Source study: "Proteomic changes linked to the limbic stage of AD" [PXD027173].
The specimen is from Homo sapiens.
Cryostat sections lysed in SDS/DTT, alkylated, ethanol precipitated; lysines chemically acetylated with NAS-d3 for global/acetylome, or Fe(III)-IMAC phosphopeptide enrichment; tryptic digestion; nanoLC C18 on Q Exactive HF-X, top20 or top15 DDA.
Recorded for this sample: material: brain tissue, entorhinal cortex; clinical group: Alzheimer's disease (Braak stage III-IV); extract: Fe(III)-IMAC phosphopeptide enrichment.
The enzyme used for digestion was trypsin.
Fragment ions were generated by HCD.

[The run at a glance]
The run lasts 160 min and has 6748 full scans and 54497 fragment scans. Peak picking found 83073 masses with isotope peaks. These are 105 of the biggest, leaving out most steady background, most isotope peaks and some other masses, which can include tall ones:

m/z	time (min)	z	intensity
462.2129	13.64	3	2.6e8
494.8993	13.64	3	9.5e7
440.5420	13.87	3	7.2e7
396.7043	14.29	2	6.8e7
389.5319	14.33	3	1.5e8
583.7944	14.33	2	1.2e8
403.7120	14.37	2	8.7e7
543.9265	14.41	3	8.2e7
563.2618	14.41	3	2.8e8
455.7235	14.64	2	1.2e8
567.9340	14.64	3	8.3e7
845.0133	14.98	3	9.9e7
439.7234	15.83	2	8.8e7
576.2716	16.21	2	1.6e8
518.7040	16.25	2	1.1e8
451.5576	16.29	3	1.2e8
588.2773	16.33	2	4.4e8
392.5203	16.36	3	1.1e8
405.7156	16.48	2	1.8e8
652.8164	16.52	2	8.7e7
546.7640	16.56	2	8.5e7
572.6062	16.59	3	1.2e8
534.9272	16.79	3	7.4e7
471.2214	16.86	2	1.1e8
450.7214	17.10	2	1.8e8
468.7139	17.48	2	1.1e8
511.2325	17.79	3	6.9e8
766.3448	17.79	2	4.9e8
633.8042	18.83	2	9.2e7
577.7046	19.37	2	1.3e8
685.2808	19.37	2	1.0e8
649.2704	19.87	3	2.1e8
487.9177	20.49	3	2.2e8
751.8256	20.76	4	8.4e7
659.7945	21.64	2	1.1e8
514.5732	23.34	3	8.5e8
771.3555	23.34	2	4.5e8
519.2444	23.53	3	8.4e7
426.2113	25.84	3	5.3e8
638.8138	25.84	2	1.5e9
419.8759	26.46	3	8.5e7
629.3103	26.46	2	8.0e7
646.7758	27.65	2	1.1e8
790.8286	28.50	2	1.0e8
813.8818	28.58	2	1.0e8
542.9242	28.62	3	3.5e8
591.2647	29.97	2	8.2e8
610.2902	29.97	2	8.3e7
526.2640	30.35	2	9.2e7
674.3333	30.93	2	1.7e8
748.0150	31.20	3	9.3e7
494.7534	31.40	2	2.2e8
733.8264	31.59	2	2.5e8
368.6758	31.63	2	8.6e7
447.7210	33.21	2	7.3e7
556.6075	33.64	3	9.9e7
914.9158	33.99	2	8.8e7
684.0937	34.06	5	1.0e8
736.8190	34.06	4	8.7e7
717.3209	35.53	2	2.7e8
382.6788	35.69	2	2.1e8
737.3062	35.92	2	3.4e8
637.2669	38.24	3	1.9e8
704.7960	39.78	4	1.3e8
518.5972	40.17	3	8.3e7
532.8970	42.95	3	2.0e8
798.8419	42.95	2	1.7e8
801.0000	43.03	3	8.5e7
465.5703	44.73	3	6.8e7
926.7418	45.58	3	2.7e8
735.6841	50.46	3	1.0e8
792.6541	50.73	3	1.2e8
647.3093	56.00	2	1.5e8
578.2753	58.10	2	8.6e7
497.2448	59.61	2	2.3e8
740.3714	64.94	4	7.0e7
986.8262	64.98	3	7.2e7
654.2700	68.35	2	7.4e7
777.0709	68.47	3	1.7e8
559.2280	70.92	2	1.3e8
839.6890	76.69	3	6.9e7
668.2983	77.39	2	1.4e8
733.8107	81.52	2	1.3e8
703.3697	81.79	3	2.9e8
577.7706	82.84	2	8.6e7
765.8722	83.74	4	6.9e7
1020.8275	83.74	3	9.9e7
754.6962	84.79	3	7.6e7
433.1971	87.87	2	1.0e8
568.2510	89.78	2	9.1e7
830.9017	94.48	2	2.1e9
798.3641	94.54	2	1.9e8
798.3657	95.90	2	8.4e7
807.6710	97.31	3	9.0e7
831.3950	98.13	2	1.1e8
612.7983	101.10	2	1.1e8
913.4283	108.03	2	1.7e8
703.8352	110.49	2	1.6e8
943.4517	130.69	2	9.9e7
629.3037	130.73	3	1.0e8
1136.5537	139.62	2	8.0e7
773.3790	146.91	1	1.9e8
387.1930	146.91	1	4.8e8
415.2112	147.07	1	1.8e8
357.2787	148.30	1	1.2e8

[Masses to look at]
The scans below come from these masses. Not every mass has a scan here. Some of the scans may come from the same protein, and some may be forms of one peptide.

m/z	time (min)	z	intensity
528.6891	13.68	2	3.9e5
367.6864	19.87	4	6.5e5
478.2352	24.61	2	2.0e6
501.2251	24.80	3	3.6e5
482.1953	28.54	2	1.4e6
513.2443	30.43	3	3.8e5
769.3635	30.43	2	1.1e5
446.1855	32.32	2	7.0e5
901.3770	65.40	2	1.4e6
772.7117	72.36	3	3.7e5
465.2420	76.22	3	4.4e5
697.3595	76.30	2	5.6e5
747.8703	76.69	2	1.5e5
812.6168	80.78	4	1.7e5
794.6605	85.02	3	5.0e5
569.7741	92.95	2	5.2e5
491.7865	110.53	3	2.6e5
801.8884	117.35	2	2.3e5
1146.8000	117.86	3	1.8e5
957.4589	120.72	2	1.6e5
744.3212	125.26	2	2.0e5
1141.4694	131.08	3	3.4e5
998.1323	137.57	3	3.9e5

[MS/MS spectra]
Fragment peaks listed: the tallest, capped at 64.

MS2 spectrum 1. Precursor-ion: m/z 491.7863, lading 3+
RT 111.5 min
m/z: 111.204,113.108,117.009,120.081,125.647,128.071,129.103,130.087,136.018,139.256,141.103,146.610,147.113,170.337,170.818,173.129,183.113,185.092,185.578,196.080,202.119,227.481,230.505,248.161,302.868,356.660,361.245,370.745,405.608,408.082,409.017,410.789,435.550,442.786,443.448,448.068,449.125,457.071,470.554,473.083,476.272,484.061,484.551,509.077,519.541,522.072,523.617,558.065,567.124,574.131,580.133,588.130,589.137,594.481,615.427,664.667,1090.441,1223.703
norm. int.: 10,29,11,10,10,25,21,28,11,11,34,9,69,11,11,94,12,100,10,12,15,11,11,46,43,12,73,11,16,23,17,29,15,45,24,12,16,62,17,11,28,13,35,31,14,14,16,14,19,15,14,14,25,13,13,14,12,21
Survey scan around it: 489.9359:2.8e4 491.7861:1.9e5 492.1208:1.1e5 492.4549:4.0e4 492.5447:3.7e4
Candidates: unknown

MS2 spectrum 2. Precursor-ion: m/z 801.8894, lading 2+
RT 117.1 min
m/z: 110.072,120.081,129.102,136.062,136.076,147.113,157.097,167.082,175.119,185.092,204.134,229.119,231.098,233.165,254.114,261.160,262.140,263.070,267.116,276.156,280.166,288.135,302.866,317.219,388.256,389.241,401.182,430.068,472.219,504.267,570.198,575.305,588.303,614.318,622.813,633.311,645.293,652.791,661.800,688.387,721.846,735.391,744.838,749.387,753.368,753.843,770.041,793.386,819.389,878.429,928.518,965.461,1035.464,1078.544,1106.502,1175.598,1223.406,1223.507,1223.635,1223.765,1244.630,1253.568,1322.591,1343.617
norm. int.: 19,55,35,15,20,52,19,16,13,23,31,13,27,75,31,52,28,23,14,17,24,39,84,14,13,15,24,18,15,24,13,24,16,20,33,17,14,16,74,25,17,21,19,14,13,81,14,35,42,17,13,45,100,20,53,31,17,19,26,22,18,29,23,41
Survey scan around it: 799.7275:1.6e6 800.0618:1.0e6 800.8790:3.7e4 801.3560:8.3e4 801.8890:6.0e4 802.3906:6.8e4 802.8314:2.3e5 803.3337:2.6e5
Candidates:
1) LFTES(ph)TGVLALEDK - moderate
2) LFT(ph)ESTGVLALEDK - very weak
3) LFTEST(ph)GVLALEDK - very weak
Annotation for the leading candidate: F immonium = 120.08, y1-H2O = 129.10, y1 = 147.11, a2 = 233.17, b2 = 261.16, y2 = 262.14, y4 = 504.27, y5 = 575.31, y6 = 688.39, y12-H3PO4 = 1244.63

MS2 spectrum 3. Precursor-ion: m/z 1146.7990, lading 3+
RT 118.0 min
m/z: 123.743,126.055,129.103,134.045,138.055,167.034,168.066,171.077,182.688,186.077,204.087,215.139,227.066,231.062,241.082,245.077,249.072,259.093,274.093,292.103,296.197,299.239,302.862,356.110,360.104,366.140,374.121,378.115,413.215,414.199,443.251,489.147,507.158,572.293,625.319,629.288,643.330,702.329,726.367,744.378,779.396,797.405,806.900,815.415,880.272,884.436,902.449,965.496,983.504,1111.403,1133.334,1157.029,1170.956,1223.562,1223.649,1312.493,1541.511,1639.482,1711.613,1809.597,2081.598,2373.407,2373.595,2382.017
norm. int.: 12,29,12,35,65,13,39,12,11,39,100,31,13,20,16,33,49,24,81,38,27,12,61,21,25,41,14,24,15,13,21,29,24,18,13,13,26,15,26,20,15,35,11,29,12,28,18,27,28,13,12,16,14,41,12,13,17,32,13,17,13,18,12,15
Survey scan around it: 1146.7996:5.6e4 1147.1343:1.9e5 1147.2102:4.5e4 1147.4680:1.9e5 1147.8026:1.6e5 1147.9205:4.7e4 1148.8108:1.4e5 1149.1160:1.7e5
Candidates:
1) LTVEEATASVSEGGGLQGISM(ox)KDS(ph)DEEDEEDD - weak
2) LTVEEATASVSEGGGLQGIS(ph)M(ox)KDSDEEDEEDD - weak
Annotation for the leading candidate: y1 = 134.05, b2 = 215.14, DE-H2O internal = 227.07, y2-H2O = 231.06, EE-H2O internal = 241.08, DE internal = 245.08, y2 = 249.07, EE internal = 259.09, b3-H2O = 296.20, DEE-H2O internal = 356.11, y3-H2O = 360.10, DEE internal = 374.12, y3 = 378.12, b4 = 443.25, y4-H2O = 489.15, y4 = 507.16, b5 = 572.29, b6-H2O = 625.32, b6 = 643.33, b7-H2O = 726.37, b7 = 744.38, b8-H2O = 797.41, b8 = 815.42, y7 = 880.27, b9-H2O = 884.44, b9 = 902.45, b10-H2O = 983.50, y20++ = 1111.40, y24++ = 1312.49, y13-H3PO4 = 1541.51, y13 = 1639.48, y15-H3PO4 = 1711.61, y15 = 1809.60

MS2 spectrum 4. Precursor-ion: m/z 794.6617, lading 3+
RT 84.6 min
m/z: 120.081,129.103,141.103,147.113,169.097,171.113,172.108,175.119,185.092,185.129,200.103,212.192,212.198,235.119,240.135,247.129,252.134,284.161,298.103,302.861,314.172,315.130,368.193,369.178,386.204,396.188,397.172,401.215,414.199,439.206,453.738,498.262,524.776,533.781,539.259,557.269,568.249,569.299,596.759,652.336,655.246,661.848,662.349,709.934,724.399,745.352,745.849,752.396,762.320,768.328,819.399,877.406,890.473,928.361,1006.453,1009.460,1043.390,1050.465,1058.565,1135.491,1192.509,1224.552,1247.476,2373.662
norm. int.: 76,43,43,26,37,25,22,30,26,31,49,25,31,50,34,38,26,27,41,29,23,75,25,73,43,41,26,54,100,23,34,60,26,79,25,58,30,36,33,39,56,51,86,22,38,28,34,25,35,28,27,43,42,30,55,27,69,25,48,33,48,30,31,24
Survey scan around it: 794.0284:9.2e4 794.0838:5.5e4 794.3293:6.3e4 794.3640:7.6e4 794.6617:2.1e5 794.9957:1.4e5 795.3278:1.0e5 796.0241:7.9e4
Candidates:
1) PHPSISEEEEGFDC(cam)LSS(ph)PER - strong
2) PHPSISEEEEGFDC(cam)LS(ph)SPER - very weak
Annotation for the leading candidate: F immonium = 120.08, y1 = 175.12, b2 = 235.12, y3 = 401.22, b8++ = 439.21, y5-H3PO4 = 557.27, b10++ = 568.25, b11++ = 596.76, y5 = 655.25, y6 = 768.33, b8 = 877.41, y7 = 928.36, b9 = 1006.45, y8 = 1043.39, b10 = 1135.49, b11 = 1192.51, y10 = 1247.48

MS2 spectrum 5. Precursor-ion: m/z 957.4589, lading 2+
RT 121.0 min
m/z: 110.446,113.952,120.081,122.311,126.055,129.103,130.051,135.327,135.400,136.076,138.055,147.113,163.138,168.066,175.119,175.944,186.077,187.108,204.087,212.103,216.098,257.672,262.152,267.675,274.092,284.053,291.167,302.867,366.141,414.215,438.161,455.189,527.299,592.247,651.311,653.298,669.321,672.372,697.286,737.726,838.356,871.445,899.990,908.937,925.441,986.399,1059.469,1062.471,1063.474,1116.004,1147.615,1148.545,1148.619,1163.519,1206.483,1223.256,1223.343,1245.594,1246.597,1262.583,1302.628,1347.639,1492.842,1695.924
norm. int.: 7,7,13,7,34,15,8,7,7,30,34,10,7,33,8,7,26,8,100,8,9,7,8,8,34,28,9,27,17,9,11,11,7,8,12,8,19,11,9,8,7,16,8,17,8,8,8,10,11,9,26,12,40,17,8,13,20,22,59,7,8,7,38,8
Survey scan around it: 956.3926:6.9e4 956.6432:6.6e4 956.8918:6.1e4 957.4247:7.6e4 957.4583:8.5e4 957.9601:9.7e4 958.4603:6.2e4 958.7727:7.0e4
Candidates:
1) DGPNALTPPPTT(ph)PEWIK - moderate
2) DGPNALTPPPT(ph)TPEWIK - very weak
Annotation for the leading candidate: y1-H2O = 129.10, y1 = 147.11, b4-H2O = 366.14, b5-NH3 = 438.16, b5 = 455.19, b7-H2O = 651.31, b7 = 669.32, y5 = 672.37, y10-H3PO4 = 1147.62, y9 = 1148.55, y10 = 1245.59

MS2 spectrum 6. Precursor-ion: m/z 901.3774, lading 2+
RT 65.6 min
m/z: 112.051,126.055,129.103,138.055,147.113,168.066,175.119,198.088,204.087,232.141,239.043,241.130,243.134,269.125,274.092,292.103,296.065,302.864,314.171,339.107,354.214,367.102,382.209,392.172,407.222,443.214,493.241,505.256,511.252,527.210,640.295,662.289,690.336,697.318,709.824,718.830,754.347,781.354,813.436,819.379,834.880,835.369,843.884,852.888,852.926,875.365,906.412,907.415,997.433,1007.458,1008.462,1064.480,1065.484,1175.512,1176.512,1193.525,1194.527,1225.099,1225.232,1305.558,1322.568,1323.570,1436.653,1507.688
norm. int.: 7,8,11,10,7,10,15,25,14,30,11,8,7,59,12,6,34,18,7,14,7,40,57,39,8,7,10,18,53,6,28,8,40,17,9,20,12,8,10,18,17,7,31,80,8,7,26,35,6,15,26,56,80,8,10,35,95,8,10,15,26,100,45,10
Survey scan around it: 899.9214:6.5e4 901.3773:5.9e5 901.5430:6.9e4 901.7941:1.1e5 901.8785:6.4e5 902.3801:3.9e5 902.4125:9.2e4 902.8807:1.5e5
Candidates:
1) S(ph)AGALEEGTSEGQLC(cam)GR - very strong
Annotation: y1 = 175.12, b3-H3PO4 = 198.09, y2 = 232.14, b2 = 239.04, LE internal = 243.13, b4-H3PO4 = 269.13, b3 = 296.07, ALE internal = 314.17, a4 = 339.11, b4 = 367.10, b5-H3PO4 = 382.21, y3 = 392.17, ALEE internal = 443.21, y4 = 505.26, b6-H3PO4 = 511.25, b7-H3PO4 = 640.30, y6 = 690.34, b8-H3PO4 = 697.32, y7 = 819.38, y8 = 906.41, y9 = 1007.46, y10 = 1064.48, y11-H2O = 1175.51, y11-H2O isotope = 1176.51, y11 = 1193.53, y12 = 1322.57

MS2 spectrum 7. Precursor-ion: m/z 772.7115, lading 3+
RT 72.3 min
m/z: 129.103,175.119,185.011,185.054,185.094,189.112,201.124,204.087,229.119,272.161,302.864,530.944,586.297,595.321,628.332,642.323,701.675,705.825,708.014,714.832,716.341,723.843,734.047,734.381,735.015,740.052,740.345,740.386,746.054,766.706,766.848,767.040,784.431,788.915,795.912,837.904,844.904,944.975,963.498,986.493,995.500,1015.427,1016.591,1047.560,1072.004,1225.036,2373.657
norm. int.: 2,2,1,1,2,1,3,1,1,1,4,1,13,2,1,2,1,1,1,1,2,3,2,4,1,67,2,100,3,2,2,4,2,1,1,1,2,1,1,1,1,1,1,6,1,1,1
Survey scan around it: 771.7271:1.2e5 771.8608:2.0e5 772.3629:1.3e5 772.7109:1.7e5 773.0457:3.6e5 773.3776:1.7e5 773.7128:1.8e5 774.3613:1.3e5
Candidates:
1) IGTLQDRPPS(ph)PFREPPGSER - strong
Annotation: y1 = 175.12, b3 = 272.16, y10++ = 586.30, b6 = 628.33, y6 = 642.32, y19+++ = 735.02, precursor-H3PO4+++ = 740.05, precursor-H3PO4+++ isotope = 740.39, precursor-H2O+++ = 766.71, y13++ = 766.85, precursor-NH3+++ = 767.04, b7 = 784.43, b14-H3PO4++ = 788.92, y14-H3PO4++ = 795.91, b14++ = 837.90, y14++ = 844.90, b10-H3PO4 = 1047.56

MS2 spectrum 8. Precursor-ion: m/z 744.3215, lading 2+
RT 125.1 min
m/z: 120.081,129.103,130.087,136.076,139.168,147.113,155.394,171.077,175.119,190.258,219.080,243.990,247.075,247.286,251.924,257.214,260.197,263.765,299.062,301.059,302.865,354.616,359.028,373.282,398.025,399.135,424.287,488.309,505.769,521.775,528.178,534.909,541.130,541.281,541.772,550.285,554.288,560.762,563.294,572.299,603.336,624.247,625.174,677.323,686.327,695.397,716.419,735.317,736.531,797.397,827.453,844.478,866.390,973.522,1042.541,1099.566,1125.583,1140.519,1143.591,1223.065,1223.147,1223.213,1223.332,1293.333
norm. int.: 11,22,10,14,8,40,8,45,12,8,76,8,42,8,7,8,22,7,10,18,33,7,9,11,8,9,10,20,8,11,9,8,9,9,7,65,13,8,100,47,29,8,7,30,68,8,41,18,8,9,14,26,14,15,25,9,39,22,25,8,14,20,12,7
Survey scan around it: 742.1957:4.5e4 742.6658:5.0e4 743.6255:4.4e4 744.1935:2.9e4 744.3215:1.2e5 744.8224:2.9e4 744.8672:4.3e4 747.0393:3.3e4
Candidates:
1) DMTS(ph)EQLDDILK - very strong
Annotation: y1-H2O = 129.10, y1-NH3 = 130.09, y1 = 147.11, a2 = 219.08, b2 = 247.08, y2 = 260.20, y3 = 373.28, y4 = 488.31, y9-H3PO4++ = 521.78, y10-H3PO4++ = 572.30, y5 = 603.34, y6 = 716.42, precursor-H2O++ = 735.32, y7-NH3 = 827.45, y7 = 844.48, y8 = 973.52, y9-H3PO4 = 1042.54, y9 = 1140.52, y10-H3PO4 = 1143.59

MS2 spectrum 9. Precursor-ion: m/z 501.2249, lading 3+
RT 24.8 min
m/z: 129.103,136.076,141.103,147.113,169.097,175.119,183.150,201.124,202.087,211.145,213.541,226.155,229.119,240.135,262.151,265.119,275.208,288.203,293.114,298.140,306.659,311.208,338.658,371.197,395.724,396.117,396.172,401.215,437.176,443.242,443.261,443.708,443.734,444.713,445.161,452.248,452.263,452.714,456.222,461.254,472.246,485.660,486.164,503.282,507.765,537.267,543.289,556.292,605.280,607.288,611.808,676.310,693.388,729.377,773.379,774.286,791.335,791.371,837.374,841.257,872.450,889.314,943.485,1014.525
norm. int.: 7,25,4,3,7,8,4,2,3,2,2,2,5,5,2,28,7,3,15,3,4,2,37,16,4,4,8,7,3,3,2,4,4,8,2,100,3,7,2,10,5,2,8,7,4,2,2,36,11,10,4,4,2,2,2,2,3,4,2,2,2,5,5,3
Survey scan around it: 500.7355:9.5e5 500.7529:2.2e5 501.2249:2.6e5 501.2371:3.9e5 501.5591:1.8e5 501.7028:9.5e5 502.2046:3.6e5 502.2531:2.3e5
Candidates:
1) YEPAAVS(ph)EQGDKK - very strong
Annotation: y1-H2O = 129.10, Y immonium = 136.08, y1 = 147.11, PAA internal = 240.14, a2 = 265.12, y2 = 275.21, b2 = 293.11, EPA internal = 298.14, VS(ph)E internal = 396.12, y9-H3PO4++ = 472.25, y10-H3PO4++ = 507.77, y11-H3PO4++ = 556.29, y11++ = 605.28, y7-H3PO4 = 773.38, y8-H3PO4 = 872.45, y9-H3PO4 = 943.49, y10-H3PO4 = 1014.53

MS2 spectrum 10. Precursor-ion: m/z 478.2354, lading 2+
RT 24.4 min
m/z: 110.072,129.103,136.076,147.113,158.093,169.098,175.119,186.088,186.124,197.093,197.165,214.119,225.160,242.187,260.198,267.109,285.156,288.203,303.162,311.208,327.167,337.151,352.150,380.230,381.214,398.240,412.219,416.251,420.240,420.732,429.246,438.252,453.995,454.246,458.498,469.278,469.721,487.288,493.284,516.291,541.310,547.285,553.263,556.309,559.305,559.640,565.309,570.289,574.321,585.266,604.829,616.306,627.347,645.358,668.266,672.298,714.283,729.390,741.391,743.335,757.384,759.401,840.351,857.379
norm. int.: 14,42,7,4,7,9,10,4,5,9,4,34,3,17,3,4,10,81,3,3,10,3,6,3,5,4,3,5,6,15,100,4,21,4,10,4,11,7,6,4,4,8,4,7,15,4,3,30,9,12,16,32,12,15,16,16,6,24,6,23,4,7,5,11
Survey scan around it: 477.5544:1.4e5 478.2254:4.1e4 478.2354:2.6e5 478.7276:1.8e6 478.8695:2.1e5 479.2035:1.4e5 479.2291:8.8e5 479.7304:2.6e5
Candidates:
1) KLS(ph)SGDLR - very strong
Annotation: y1-NH3 = 158.09, y1 = 175.12, b2-NH3 = 225.16, b2 = 242.19, y2 = 288.20, b3-H3PO4 = 311.21, b4-H3PO4 = 398.24, precursor-H3PO4++ = 429.25, precursor-NH3++ = 469.72, y5 = 547.29, b6-H3PO4 = 570.29, y6-H3PO4 = 616.31, b6 = 668.27, y6 = 714.28, y7-H3PO4 = 729.39

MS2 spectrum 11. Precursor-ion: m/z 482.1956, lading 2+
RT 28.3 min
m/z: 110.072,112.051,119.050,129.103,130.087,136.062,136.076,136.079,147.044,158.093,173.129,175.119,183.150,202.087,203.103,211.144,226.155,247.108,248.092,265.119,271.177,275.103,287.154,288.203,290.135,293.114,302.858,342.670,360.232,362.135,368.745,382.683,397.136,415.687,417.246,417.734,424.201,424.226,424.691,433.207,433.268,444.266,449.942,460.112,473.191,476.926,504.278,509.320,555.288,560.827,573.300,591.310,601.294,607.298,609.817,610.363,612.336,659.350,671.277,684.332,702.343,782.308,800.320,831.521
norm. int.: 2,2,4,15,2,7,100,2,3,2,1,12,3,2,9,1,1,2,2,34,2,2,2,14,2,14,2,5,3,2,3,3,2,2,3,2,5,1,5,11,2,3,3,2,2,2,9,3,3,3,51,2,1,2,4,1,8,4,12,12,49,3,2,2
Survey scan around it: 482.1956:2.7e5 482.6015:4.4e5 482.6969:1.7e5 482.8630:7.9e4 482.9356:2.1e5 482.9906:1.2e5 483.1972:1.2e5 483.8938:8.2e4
Candidates:
1) YES(ph)SEIR - very strong
Annotation: Y immonium = 136.08, y1-NH3 = 158.09, y1 = 175.12, a2 = 265.12, y2-NH3 = 271.18, b2-H2O = 275.10, y5-H3PO4++ = 287.15, y2 = 288.20, b2 = 293.11, b3-H3PO4 = 362.14, y3 = 417.25, precursor-H3PO4++ = 433.21, b3 = 460.11, precursor-H2O++ = 473.19, y4 = 504.28, y5-H3PO4 = 573.30, y5 = 671.28, y6-H3PO4 = 702.34, y6-H2O = 782.31, y6 = 800.32

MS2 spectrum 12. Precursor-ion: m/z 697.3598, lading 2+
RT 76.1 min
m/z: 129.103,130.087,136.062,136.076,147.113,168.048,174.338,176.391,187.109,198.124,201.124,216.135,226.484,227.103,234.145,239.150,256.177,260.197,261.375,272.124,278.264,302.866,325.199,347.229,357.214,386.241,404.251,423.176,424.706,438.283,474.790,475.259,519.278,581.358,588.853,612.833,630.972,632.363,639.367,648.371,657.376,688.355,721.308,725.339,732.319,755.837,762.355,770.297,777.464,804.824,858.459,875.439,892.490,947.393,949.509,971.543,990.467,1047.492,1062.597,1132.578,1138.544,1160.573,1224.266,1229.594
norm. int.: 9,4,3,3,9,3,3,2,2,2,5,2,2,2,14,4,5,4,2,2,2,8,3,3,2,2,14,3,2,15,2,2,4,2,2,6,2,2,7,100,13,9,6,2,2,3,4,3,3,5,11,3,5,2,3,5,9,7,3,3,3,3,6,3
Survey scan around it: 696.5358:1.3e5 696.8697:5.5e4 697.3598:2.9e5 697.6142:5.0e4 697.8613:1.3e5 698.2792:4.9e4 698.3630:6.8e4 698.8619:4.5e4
Candidates:
1) VRS(ph)LPEIDGLSK - very strong
Annotation: y1-H2O = 129.10, y1-NH3 = 130.09, y1 = 147.11, LS internal = 201.12, y2-H2O = 216.14, PE internal = 227.10, y2 = 234.15, b2-NH3 = 239.15, b2 = 256.18, b3-H3PO4 = 325.20, y3 = 347.23, y4-H2O = 386.24, y4 = 404.25, b3 = 423.18, b4-H3PO4 = 438.28, b9-H3PO4++ = 475.26, y5 = 519.28, y6 = 632.36, precursor-H3PO4++ = 648.37, precursor-H2O++ = 688.36, b6 = 762.36, b7-H3PO4 = 777.46, y8 = 858.46, b7 = 875.44, b8-H3PO4 = 892.49, b9-H3PO4 = 949.51, y9 = 971.54, b8 = 990.47, b9 = 1047.49, b10-H3PO4 = 1062.60, a10 = 1132.58, y10 = 1138.54, b10 = 1160.57, b11-H2O = 1229.59

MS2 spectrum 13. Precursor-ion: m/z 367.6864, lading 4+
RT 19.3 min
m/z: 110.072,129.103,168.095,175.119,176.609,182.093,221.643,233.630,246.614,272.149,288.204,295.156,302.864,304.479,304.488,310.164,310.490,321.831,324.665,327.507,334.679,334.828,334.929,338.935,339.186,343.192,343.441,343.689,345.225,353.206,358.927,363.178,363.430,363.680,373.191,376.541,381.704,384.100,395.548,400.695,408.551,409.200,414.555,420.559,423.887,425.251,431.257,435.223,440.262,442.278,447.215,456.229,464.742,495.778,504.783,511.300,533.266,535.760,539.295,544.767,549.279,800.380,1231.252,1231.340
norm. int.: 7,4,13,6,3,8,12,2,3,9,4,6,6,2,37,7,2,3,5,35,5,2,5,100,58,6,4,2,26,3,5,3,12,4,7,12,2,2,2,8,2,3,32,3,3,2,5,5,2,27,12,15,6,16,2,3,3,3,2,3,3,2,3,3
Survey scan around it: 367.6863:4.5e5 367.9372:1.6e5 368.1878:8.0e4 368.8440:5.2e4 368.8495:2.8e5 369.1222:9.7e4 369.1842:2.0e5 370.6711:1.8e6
Candidates:
1) KGGHERPPS(ph)PGLR - very strong
Annotation: H immonium = 110.07, y1 = 175.12, b4-NH3++ = 182.09, y4++ = 221.64, b5-NH3++ = 246.61, y2 = 288.20, b6-NH3++ = 324.67, precursor-H3PO4++++ = 343.19, precursor-H3PO4++++ isotope = 343.44, precursor-H3PO4++++ 2nd isotope = 343.69, y3 = 345.23, y7-H3PO4++ = 353.21, precursor-NH3++++ = 363.43, precursor-NH3++++ isotope = 363.68, b7-NH3++ = 373.19, b7++ = 381.70, y10+++ = 409.20, y4-NH3 = 425.25, y8-H3PO4++ = 431.26, y4 = 442.28, y12+++ = 447.22, b9-H3PO4++ = 464.74, y9-H3PO4++ = 495.78, y5-H3PO4 = 511.30, y9-H2O++ = 535.76, y9++ = 544.77

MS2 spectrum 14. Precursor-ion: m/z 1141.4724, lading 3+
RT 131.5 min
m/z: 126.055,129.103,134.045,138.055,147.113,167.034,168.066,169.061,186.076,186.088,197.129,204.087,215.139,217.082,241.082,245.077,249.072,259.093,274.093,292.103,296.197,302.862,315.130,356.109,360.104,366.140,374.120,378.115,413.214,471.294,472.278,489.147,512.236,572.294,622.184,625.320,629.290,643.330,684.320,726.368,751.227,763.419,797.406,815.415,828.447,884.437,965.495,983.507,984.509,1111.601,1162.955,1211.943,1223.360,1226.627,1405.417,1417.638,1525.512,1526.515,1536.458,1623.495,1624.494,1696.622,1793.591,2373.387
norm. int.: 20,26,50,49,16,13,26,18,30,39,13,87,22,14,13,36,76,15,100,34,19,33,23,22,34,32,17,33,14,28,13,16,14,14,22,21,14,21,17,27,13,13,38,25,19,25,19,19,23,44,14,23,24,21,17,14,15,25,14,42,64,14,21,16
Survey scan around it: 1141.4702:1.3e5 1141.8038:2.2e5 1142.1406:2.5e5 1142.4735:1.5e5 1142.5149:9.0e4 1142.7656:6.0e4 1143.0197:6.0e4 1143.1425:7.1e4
Candidates:
1) LTVEEATASVSEGGGLQGISMKDS(ph)DEEDEEDD - strong
Annotation: y1 = 134.05, b2-H2O = 197.13, b2 = 215.14, y2 = 249.07, b3-H2O = 296.20, DEE-H2O internal = 356.11, y3-H2O = 360.10, DEE internal = 374.12, y3 = 378.12, y4-H2O = 489.15, b5 = 572.29, y5 = 622.18, b6-H2O = 625.32, b6 = 643.33, b7-H2O = 726.37, y6 = 751.23, b8-H2O = 797.41, b8 = 815.42, b9-H2O = 884.44, b10-H2O = 983.51, b10-H2O isotope = 984.51, y11 = 1405.42, y13-H3PO4 = 1525.51, y13-H3PO4 isotope = 1526.52, y12 = 1536.46, y13 = 1623.50, y13 isotope = 1624.49, y15 = 1793.59

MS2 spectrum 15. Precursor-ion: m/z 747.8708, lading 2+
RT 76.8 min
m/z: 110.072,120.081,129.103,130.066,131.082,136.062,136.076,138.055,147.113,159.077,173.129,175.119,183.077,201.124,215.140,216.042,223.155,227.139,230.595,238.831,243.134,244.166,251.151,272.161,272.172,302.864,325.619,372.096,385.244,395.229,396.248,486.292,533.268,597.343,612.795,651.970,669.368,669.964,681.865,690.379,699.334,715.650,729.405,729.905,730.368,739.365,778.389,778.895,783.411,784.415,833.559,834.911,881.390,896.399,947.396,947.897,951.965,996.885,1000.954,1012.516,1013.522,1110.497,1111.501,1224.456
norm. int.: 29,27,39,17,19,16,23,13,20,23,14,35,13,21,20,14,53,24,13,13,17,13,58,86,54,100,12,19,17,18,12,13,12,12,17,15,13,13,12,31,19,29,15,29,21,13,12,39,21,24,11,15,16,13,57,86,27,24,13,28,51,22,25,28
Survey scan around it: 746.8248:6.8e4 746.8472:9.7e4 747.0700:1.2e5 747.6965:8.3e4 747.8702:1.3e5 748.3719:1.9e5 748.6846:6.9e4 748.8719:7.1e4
Candidates:
1) SALLTQNGTGS(ph)LPR - weak
2) SALLTQNGT(ph)GSLPR - weak
Annotation for the leading candidate: a2 = 131.08, b2 = 159.08, y1 = 175.12, a3 = 244.17, b3 = 272.16, y2 = 272.17, b4 = 385.24, b5 = 486.29, y7-H3PO4 = 669.37, y8-H3PO4 = 783.41, y8 = 881.39, b11-H3PO4 = 1012.52

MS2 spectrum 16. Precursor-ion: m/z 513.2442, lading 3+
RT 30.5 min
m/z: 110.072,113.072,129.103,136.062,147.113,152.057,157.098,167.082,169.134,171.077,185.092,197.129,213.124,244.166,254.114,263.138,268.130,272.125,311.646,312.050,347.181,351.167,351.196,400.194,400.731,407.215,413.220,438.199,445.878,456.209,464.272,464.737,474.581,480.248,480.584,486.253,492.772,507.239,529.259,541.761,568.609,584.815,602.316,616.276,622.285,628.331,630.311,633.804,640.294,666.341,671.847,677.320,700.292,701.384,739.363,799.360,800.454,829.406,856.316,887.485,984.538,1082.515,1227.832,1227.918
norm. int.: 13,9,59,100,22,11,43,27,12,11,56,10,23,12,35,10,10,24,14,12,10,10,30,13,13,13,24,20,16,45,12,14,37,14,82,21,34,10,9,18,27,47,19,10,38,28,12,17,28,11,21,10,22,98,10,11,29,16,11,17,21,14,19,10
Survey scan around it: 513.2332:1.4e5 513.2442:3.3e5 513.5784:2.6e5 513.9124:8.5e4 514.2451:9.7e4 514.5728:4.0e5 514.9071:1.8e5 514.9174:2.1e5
Candidates:
1) PSSPSPSVVS(ph)EKEK - very strong
Annotation: y1-H2O = 129.10, y1 = 147.11, a2 = 157.10, b2-H2O = 167.08, b2 = 185.09, b3-H2O = 254.11, b3 = 272.13, b4-H2O = 351.17, y6-H3PO4++ = 351.20, y7-H3PO4++ = 400.73, b5-H2O = 438.20, b5 = 456.21, precursor-H3PO4+++ = 480.58, y9-H3PO4++ = 492.77, precursor-H2O+++ = 507.24, y9++ = 541.76, y11-H3PO4++ = 584.82, y5-H3PO4 = 602.32, b7-H2O = 622.29, y12-H3PO4++ = 628.33, y11++ = 633.80, b7 = 640.29, y13-H3PO4++ = 671.85, y12++ = 677.32, y5 = 700.29, y6-H3PO4 = 701.38, b8 = 739.36, y6 = 799.36, y7-H3PO4 = 800.45, y8-H3PO4 = 887.49, y9-H3PO4 = 984.54, y9 = 1082.52

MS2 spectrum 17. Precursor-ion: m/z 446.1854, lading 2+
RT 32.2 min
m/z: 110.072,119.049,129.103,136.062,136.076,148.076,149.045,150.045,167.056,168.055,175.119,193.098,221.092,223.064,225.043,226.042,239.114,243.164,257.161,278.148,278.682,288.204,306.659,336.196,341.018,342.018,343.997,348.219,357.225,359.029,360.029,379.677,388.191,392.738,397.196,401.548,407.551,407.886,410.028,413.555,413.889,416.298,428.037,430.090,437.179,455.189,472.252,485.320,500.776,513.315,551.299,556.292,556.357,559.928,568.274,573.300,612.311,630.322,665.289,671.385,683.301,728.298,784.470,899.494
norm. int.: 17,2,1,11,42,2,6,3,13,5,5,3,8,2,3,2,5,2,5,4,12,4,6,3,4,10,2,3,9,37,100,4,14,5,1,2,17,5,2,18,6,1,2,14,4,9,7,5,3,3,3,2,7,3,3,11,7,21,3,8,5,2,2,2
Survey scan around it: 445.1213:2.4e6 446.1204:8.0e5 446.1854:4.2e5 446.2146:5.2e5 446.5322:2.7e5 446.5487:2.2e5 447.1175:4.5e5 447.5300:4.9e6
Candidates:
1) YGTDLS(ph)R - very strong
Annotation: Y immonium = 136.08, y1 = 175.12, a2 = 193.10, b2 = 221.09, y3-H3PO4 = 357.23, precursor-H3PO4++ = 397.20, precursor-H2O++ = 437.18, y4-H3PO4 = 472.25, y5-H3PO4 = 573.30, y6-H3PO4 = 630.32, y6 = 728.30

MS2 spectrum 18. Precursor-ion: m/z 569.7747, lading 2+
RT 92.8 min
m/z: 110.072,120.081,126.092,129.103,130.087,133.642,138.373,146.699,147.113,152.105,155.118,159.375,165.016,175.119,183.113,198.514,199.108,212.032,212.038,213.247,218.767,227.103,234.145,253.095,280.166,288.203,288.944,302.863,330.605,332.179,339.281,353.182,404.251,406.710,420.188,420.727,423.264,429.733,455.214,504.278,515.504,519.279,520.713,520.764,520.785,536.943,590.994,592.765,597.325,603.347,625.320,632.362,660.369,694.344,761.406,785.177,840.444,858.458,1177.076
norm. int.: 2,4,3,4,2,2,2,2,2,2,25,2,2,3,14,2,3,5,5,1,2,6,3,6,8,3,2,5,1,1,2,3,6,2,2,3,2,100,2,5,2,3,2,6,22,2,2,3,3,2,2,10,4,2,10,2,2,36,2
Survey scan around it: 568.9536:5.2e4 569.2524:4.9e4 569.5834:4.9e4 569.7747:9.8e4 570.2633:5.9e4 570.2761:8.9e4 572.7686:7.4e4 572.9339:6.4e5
Relative to scan 12, the neutral mass is about 255.17 Da lighter. Recurring here: that scan's y1, y2, y4, y5, y6 and y8.
Candidates:
1) S(ph)LPEIDGLSK - very strong
Annotation: y1-H2O = 129.10, y1-NH3 = 130.09, y1 = 147.11, b2-H3PO4 = 183.11, PE-CO internal = 199.11, PE internal = 227.10, y2 = 234.15, a2 = 253.10, b3-H3PO4 = 280.17, y4 = 404.25, y8-H2O++ = 420.73, y8++ = 429.73, PEID internal = 455.21, y5 = 519.28, precursor-H3PO4++ = 520.79, PEIDGL internal = 625.32, y6 = 632.36, b7-H3PO4 = 694.34, y7 = 761.41, y8-H2O = 840.44, y8 = 858.46

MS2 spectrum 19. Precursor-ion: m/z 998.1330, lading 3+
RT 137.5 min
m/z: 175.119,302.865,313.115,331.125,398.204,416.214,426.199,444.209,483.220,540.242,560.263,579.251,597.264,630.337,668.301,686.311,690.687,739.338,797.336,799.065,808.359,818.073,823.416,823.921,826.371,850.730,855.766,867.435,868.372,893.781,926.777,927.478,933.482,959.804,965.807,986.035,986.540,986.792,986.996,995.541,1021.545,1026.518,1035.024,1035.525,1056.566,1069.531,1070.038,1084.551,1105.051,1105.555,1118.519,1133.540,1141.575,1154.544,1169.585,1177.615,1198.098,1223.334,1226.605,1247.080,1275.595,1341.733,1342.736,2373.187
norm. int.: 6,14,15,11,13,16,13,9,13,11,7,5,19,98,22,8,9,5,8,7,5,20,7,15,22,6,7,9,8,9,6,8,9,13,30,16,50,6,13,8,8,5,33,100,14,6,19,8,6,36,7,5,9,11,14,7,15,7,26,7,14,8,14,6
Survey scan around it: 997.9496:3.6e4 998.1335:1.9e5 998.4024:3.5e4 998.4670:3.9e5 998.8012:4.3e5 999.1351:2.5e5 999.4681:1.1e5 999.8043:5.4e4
Candidates:
1) ESGGLGGGAAS(ph)PPAASPFLGLHIAS(ph)PPNFR - strong
Annotation: y1 = 175.12, b4-H2O = 313.12, b4 = 331.13, a5 = 416.21, b5-H2O = 426.20, b5 = 444.21, b6-H2O = 483.22, b7-H2O = 540.24, b8-H2O = 597.26, y5 = 630.34, b9-H2O = 668.30, b9 = 686.31, b10-H2O = 739.34, y6 = 797.34, y14++ = 823.42, b11-H3PO4 = 826.37, y7 = 868.37, y19-H3PO4++ = 986.04, y19-NH3++ = 1026.52, y19++ = 1035.02, y20-H3PO4++ = 1069.53, y21-H3PO4++ = 1105.05, y9 = 1118.52

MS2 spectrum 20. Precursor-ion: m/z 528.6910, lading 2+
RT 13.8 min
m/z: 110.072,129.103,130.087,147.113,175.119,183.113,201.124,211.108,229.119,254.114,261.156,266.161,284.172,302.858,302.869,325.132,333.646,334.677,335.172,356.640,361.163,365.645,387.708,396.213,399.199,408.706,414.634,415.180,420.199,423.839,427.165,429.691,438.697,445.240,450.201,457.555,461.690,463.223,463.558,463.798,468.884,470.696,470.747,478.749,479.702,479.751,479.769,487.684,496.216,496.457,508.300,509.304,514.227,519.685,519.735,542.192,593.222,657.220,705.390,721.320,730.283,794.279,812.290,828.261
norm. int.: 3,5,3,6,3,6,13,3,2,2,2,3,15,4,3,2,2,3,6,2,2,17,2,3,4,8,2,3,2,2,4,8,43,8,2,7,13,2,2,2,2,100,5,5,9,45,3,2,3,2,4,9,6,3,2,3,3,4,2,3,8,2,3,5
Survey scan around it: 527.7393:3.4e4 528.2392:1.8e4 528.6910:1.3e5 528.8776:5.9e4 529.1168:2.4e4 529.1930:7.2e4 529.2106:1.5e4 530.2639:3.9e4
Candidates:
1) EVS(ph)M(ox)DDHK - very strong
Annotation: H immonium = 110.07, y1-H2O = 129.10, y1-NH3 = 130.09, y1 = 147.11, a2 = 201.12, b2-H2O = 211.11, b2 = 229.12, y2-H2O = 266.16, y2 = 284.17, y6-H3PO4++ = 365.65, y3 = 399.20, y6++ = 414.63, y7-H3PO4++ = 415.18, precursor-H3PO4++ = 479.70, y4-H2O = 496.22, y4 = 514.23, precursor-H2O++ = 519.69, y6-H3PO4 = 730.28, b7-H3PO4 = 812.29, y6 = 828.26

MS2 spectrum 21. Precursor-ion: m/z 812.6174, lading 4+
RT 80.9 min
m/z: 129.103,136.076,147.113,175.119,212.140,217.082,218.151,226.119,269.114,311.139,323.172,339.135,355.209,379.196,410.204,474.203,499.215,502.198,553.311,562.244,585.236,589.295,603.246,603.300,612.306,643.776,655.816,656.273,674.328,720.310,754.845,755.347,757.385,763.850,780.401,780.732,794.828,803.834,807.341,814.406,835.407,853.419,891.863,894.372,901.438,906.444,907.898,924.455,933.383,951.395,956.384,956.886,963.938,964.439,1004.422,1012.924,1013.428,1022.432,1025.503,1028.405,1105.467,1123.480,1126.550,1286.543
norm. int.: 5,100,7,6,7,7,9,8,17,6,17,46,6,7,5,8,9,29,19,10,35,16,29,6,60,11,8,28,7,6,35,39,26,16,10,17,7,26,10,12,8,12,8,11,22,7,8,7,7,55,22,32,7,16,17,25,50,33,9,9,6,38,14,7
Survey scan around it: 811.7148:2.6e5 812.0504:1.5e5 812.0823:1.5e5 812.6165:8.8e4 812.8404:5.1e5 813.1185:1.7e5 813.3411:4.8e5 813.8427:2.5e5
Candidates:
1) TGEQT(ph)PPHEHIC(cam)LSDELPPQSGPAPTTDR - moderate
2) T(ph)GEQTPPHEHIC(cam)LSDELPPQSGPAPTTDR - very weak
Annotation for the leading candidate: y1 = 175.12, GPA internal = 226.12, PPQ internal = 323.17, y7++ = 379.20, PPQS internal = 410.20, b5-H3PO4 = 499.22, y5 = 589.30, y12-H2O++ = 603.30, y12++ = 612.31, y7 = 757.39, y8 = 814.41, b15++ = 891.86, y9 = 901.44, b16++ = 956.38, b16++ isotope = 956.89, b17-H3PO4++ = 963.94, b17++ = 1012.92, b17++ isotope = 1013.43, y11 = 1126.55

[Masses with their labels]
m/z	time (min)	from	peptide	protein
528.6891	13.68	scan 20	EVS(ph)M(ox)DDHK	ATP1A1
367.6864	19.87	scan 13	KGGHERPPS(ph)PGLR	PHLDB1
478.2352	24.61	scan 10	KLS(ph)SGDLR	PHLDB1
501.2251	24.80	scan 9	YEPAAVS(ph)EQGDKK	ATP1A1
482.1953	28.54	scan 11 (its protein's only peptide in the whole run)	YES(ph)SEIR	CRELD2 (rests on one peptide)
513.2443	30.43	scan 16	PSSPSPSVVS(ph)EKEK	CADPS
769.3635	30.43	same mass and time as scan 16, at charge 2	PSSPSPSVVS(ph)EKEK	CADPS
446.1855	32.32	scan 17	YGTDLS(ph)R	ATP1A1
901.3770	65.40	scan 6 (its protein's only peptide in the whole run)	S(ph)AGALEEGTSEGQLC(cam)GR	ARMC10 (rests on one peptide)
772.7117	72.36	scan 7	IGTLQDRPPS(ph)PFREPPGSER	PHLDB1
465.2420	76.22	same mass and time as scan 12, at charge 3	VRS(ph)LPEIDGLSK	CADPS (or a close relative)
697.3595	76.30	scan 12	VRS(ph)LPEIDGLSK	CADPS (or a close relative)
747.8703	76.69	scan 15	SALLTQNGTGS(ph)LPR (site uncertain)	PHLDB1
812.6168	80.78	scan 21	TGEQT(ph)PPHEHIC(cam)LSDELPPQSGPAPTTDR (site uncertain)	MAPK8IP1
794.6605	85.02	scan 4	PHPSISEEEEGFDC(cam)LSS(ph)PER (site uncertain)	MAPK8IP1
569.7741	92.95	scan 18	S(ph)LPEIDGLSK	CADPS (or a close relative)
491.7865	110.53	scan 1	unassigned	-
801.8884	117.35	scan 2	LFTES(ph)TGVLALEDK (site uncertain)	CADPS (or a close relative)
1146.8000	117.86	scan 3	LTVEEATASVSEGGGLQGISM(ox)KDS(ph)DEEDEEDD (site uncertain)	CADPS
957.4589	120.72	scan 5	DGPNALTPPPTT(ph)PEWIK (site uncertain)	ATP1A1
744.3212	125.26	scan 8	DMTS(ph)EQLDDILK	ATP1A1
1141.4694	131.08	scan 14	LTVEEATASVSEGGGLQGISMKDS(ph)DEEDEEDD	CADPS
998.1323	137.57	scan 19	ESGGLGGGAAS(ph)PPAASPFLGLHIAS(ph)PPNFR	MAPK8IP1

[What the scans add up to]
- Scans 2, 3, 12, 14, 16 and 18: 5 peptides of Calcium-dependent secretion activator 1 (CADPS, Q9ULU8). These scans cover residues 89-102, 219-230, 462-475 and 1322-1353 of its 1353 residues. 3 of the peptides could also come from a close relative.
- Scans 4, 19 and 21: 3 peptides of C-Jun-amino-terminal kinase-interacting protein 1 (MAPK8IP1, Q9UQF2). These scans cover residues 5-34, 201-229 and 325-344 of its 711 residues.
- Scans 5, 8, 9, 17 and 20: 5 peptides of Sodium/potassium-transporting ATPase subunit alpha-1 (ATP1A1, P05023). These scans cover residues 10-22, 38-45, 55-61, 75-91 and 672-683 of its 1023 residues.
- Scans 7, 10, 13 and 15: 4 peptides of Pleckstrin homology-like domain family B member 1 (PHLDB1, Q86UU1). These scans cover residues 316-328, 395-414, 561-568 and 1007-1020 of its 1377 residues.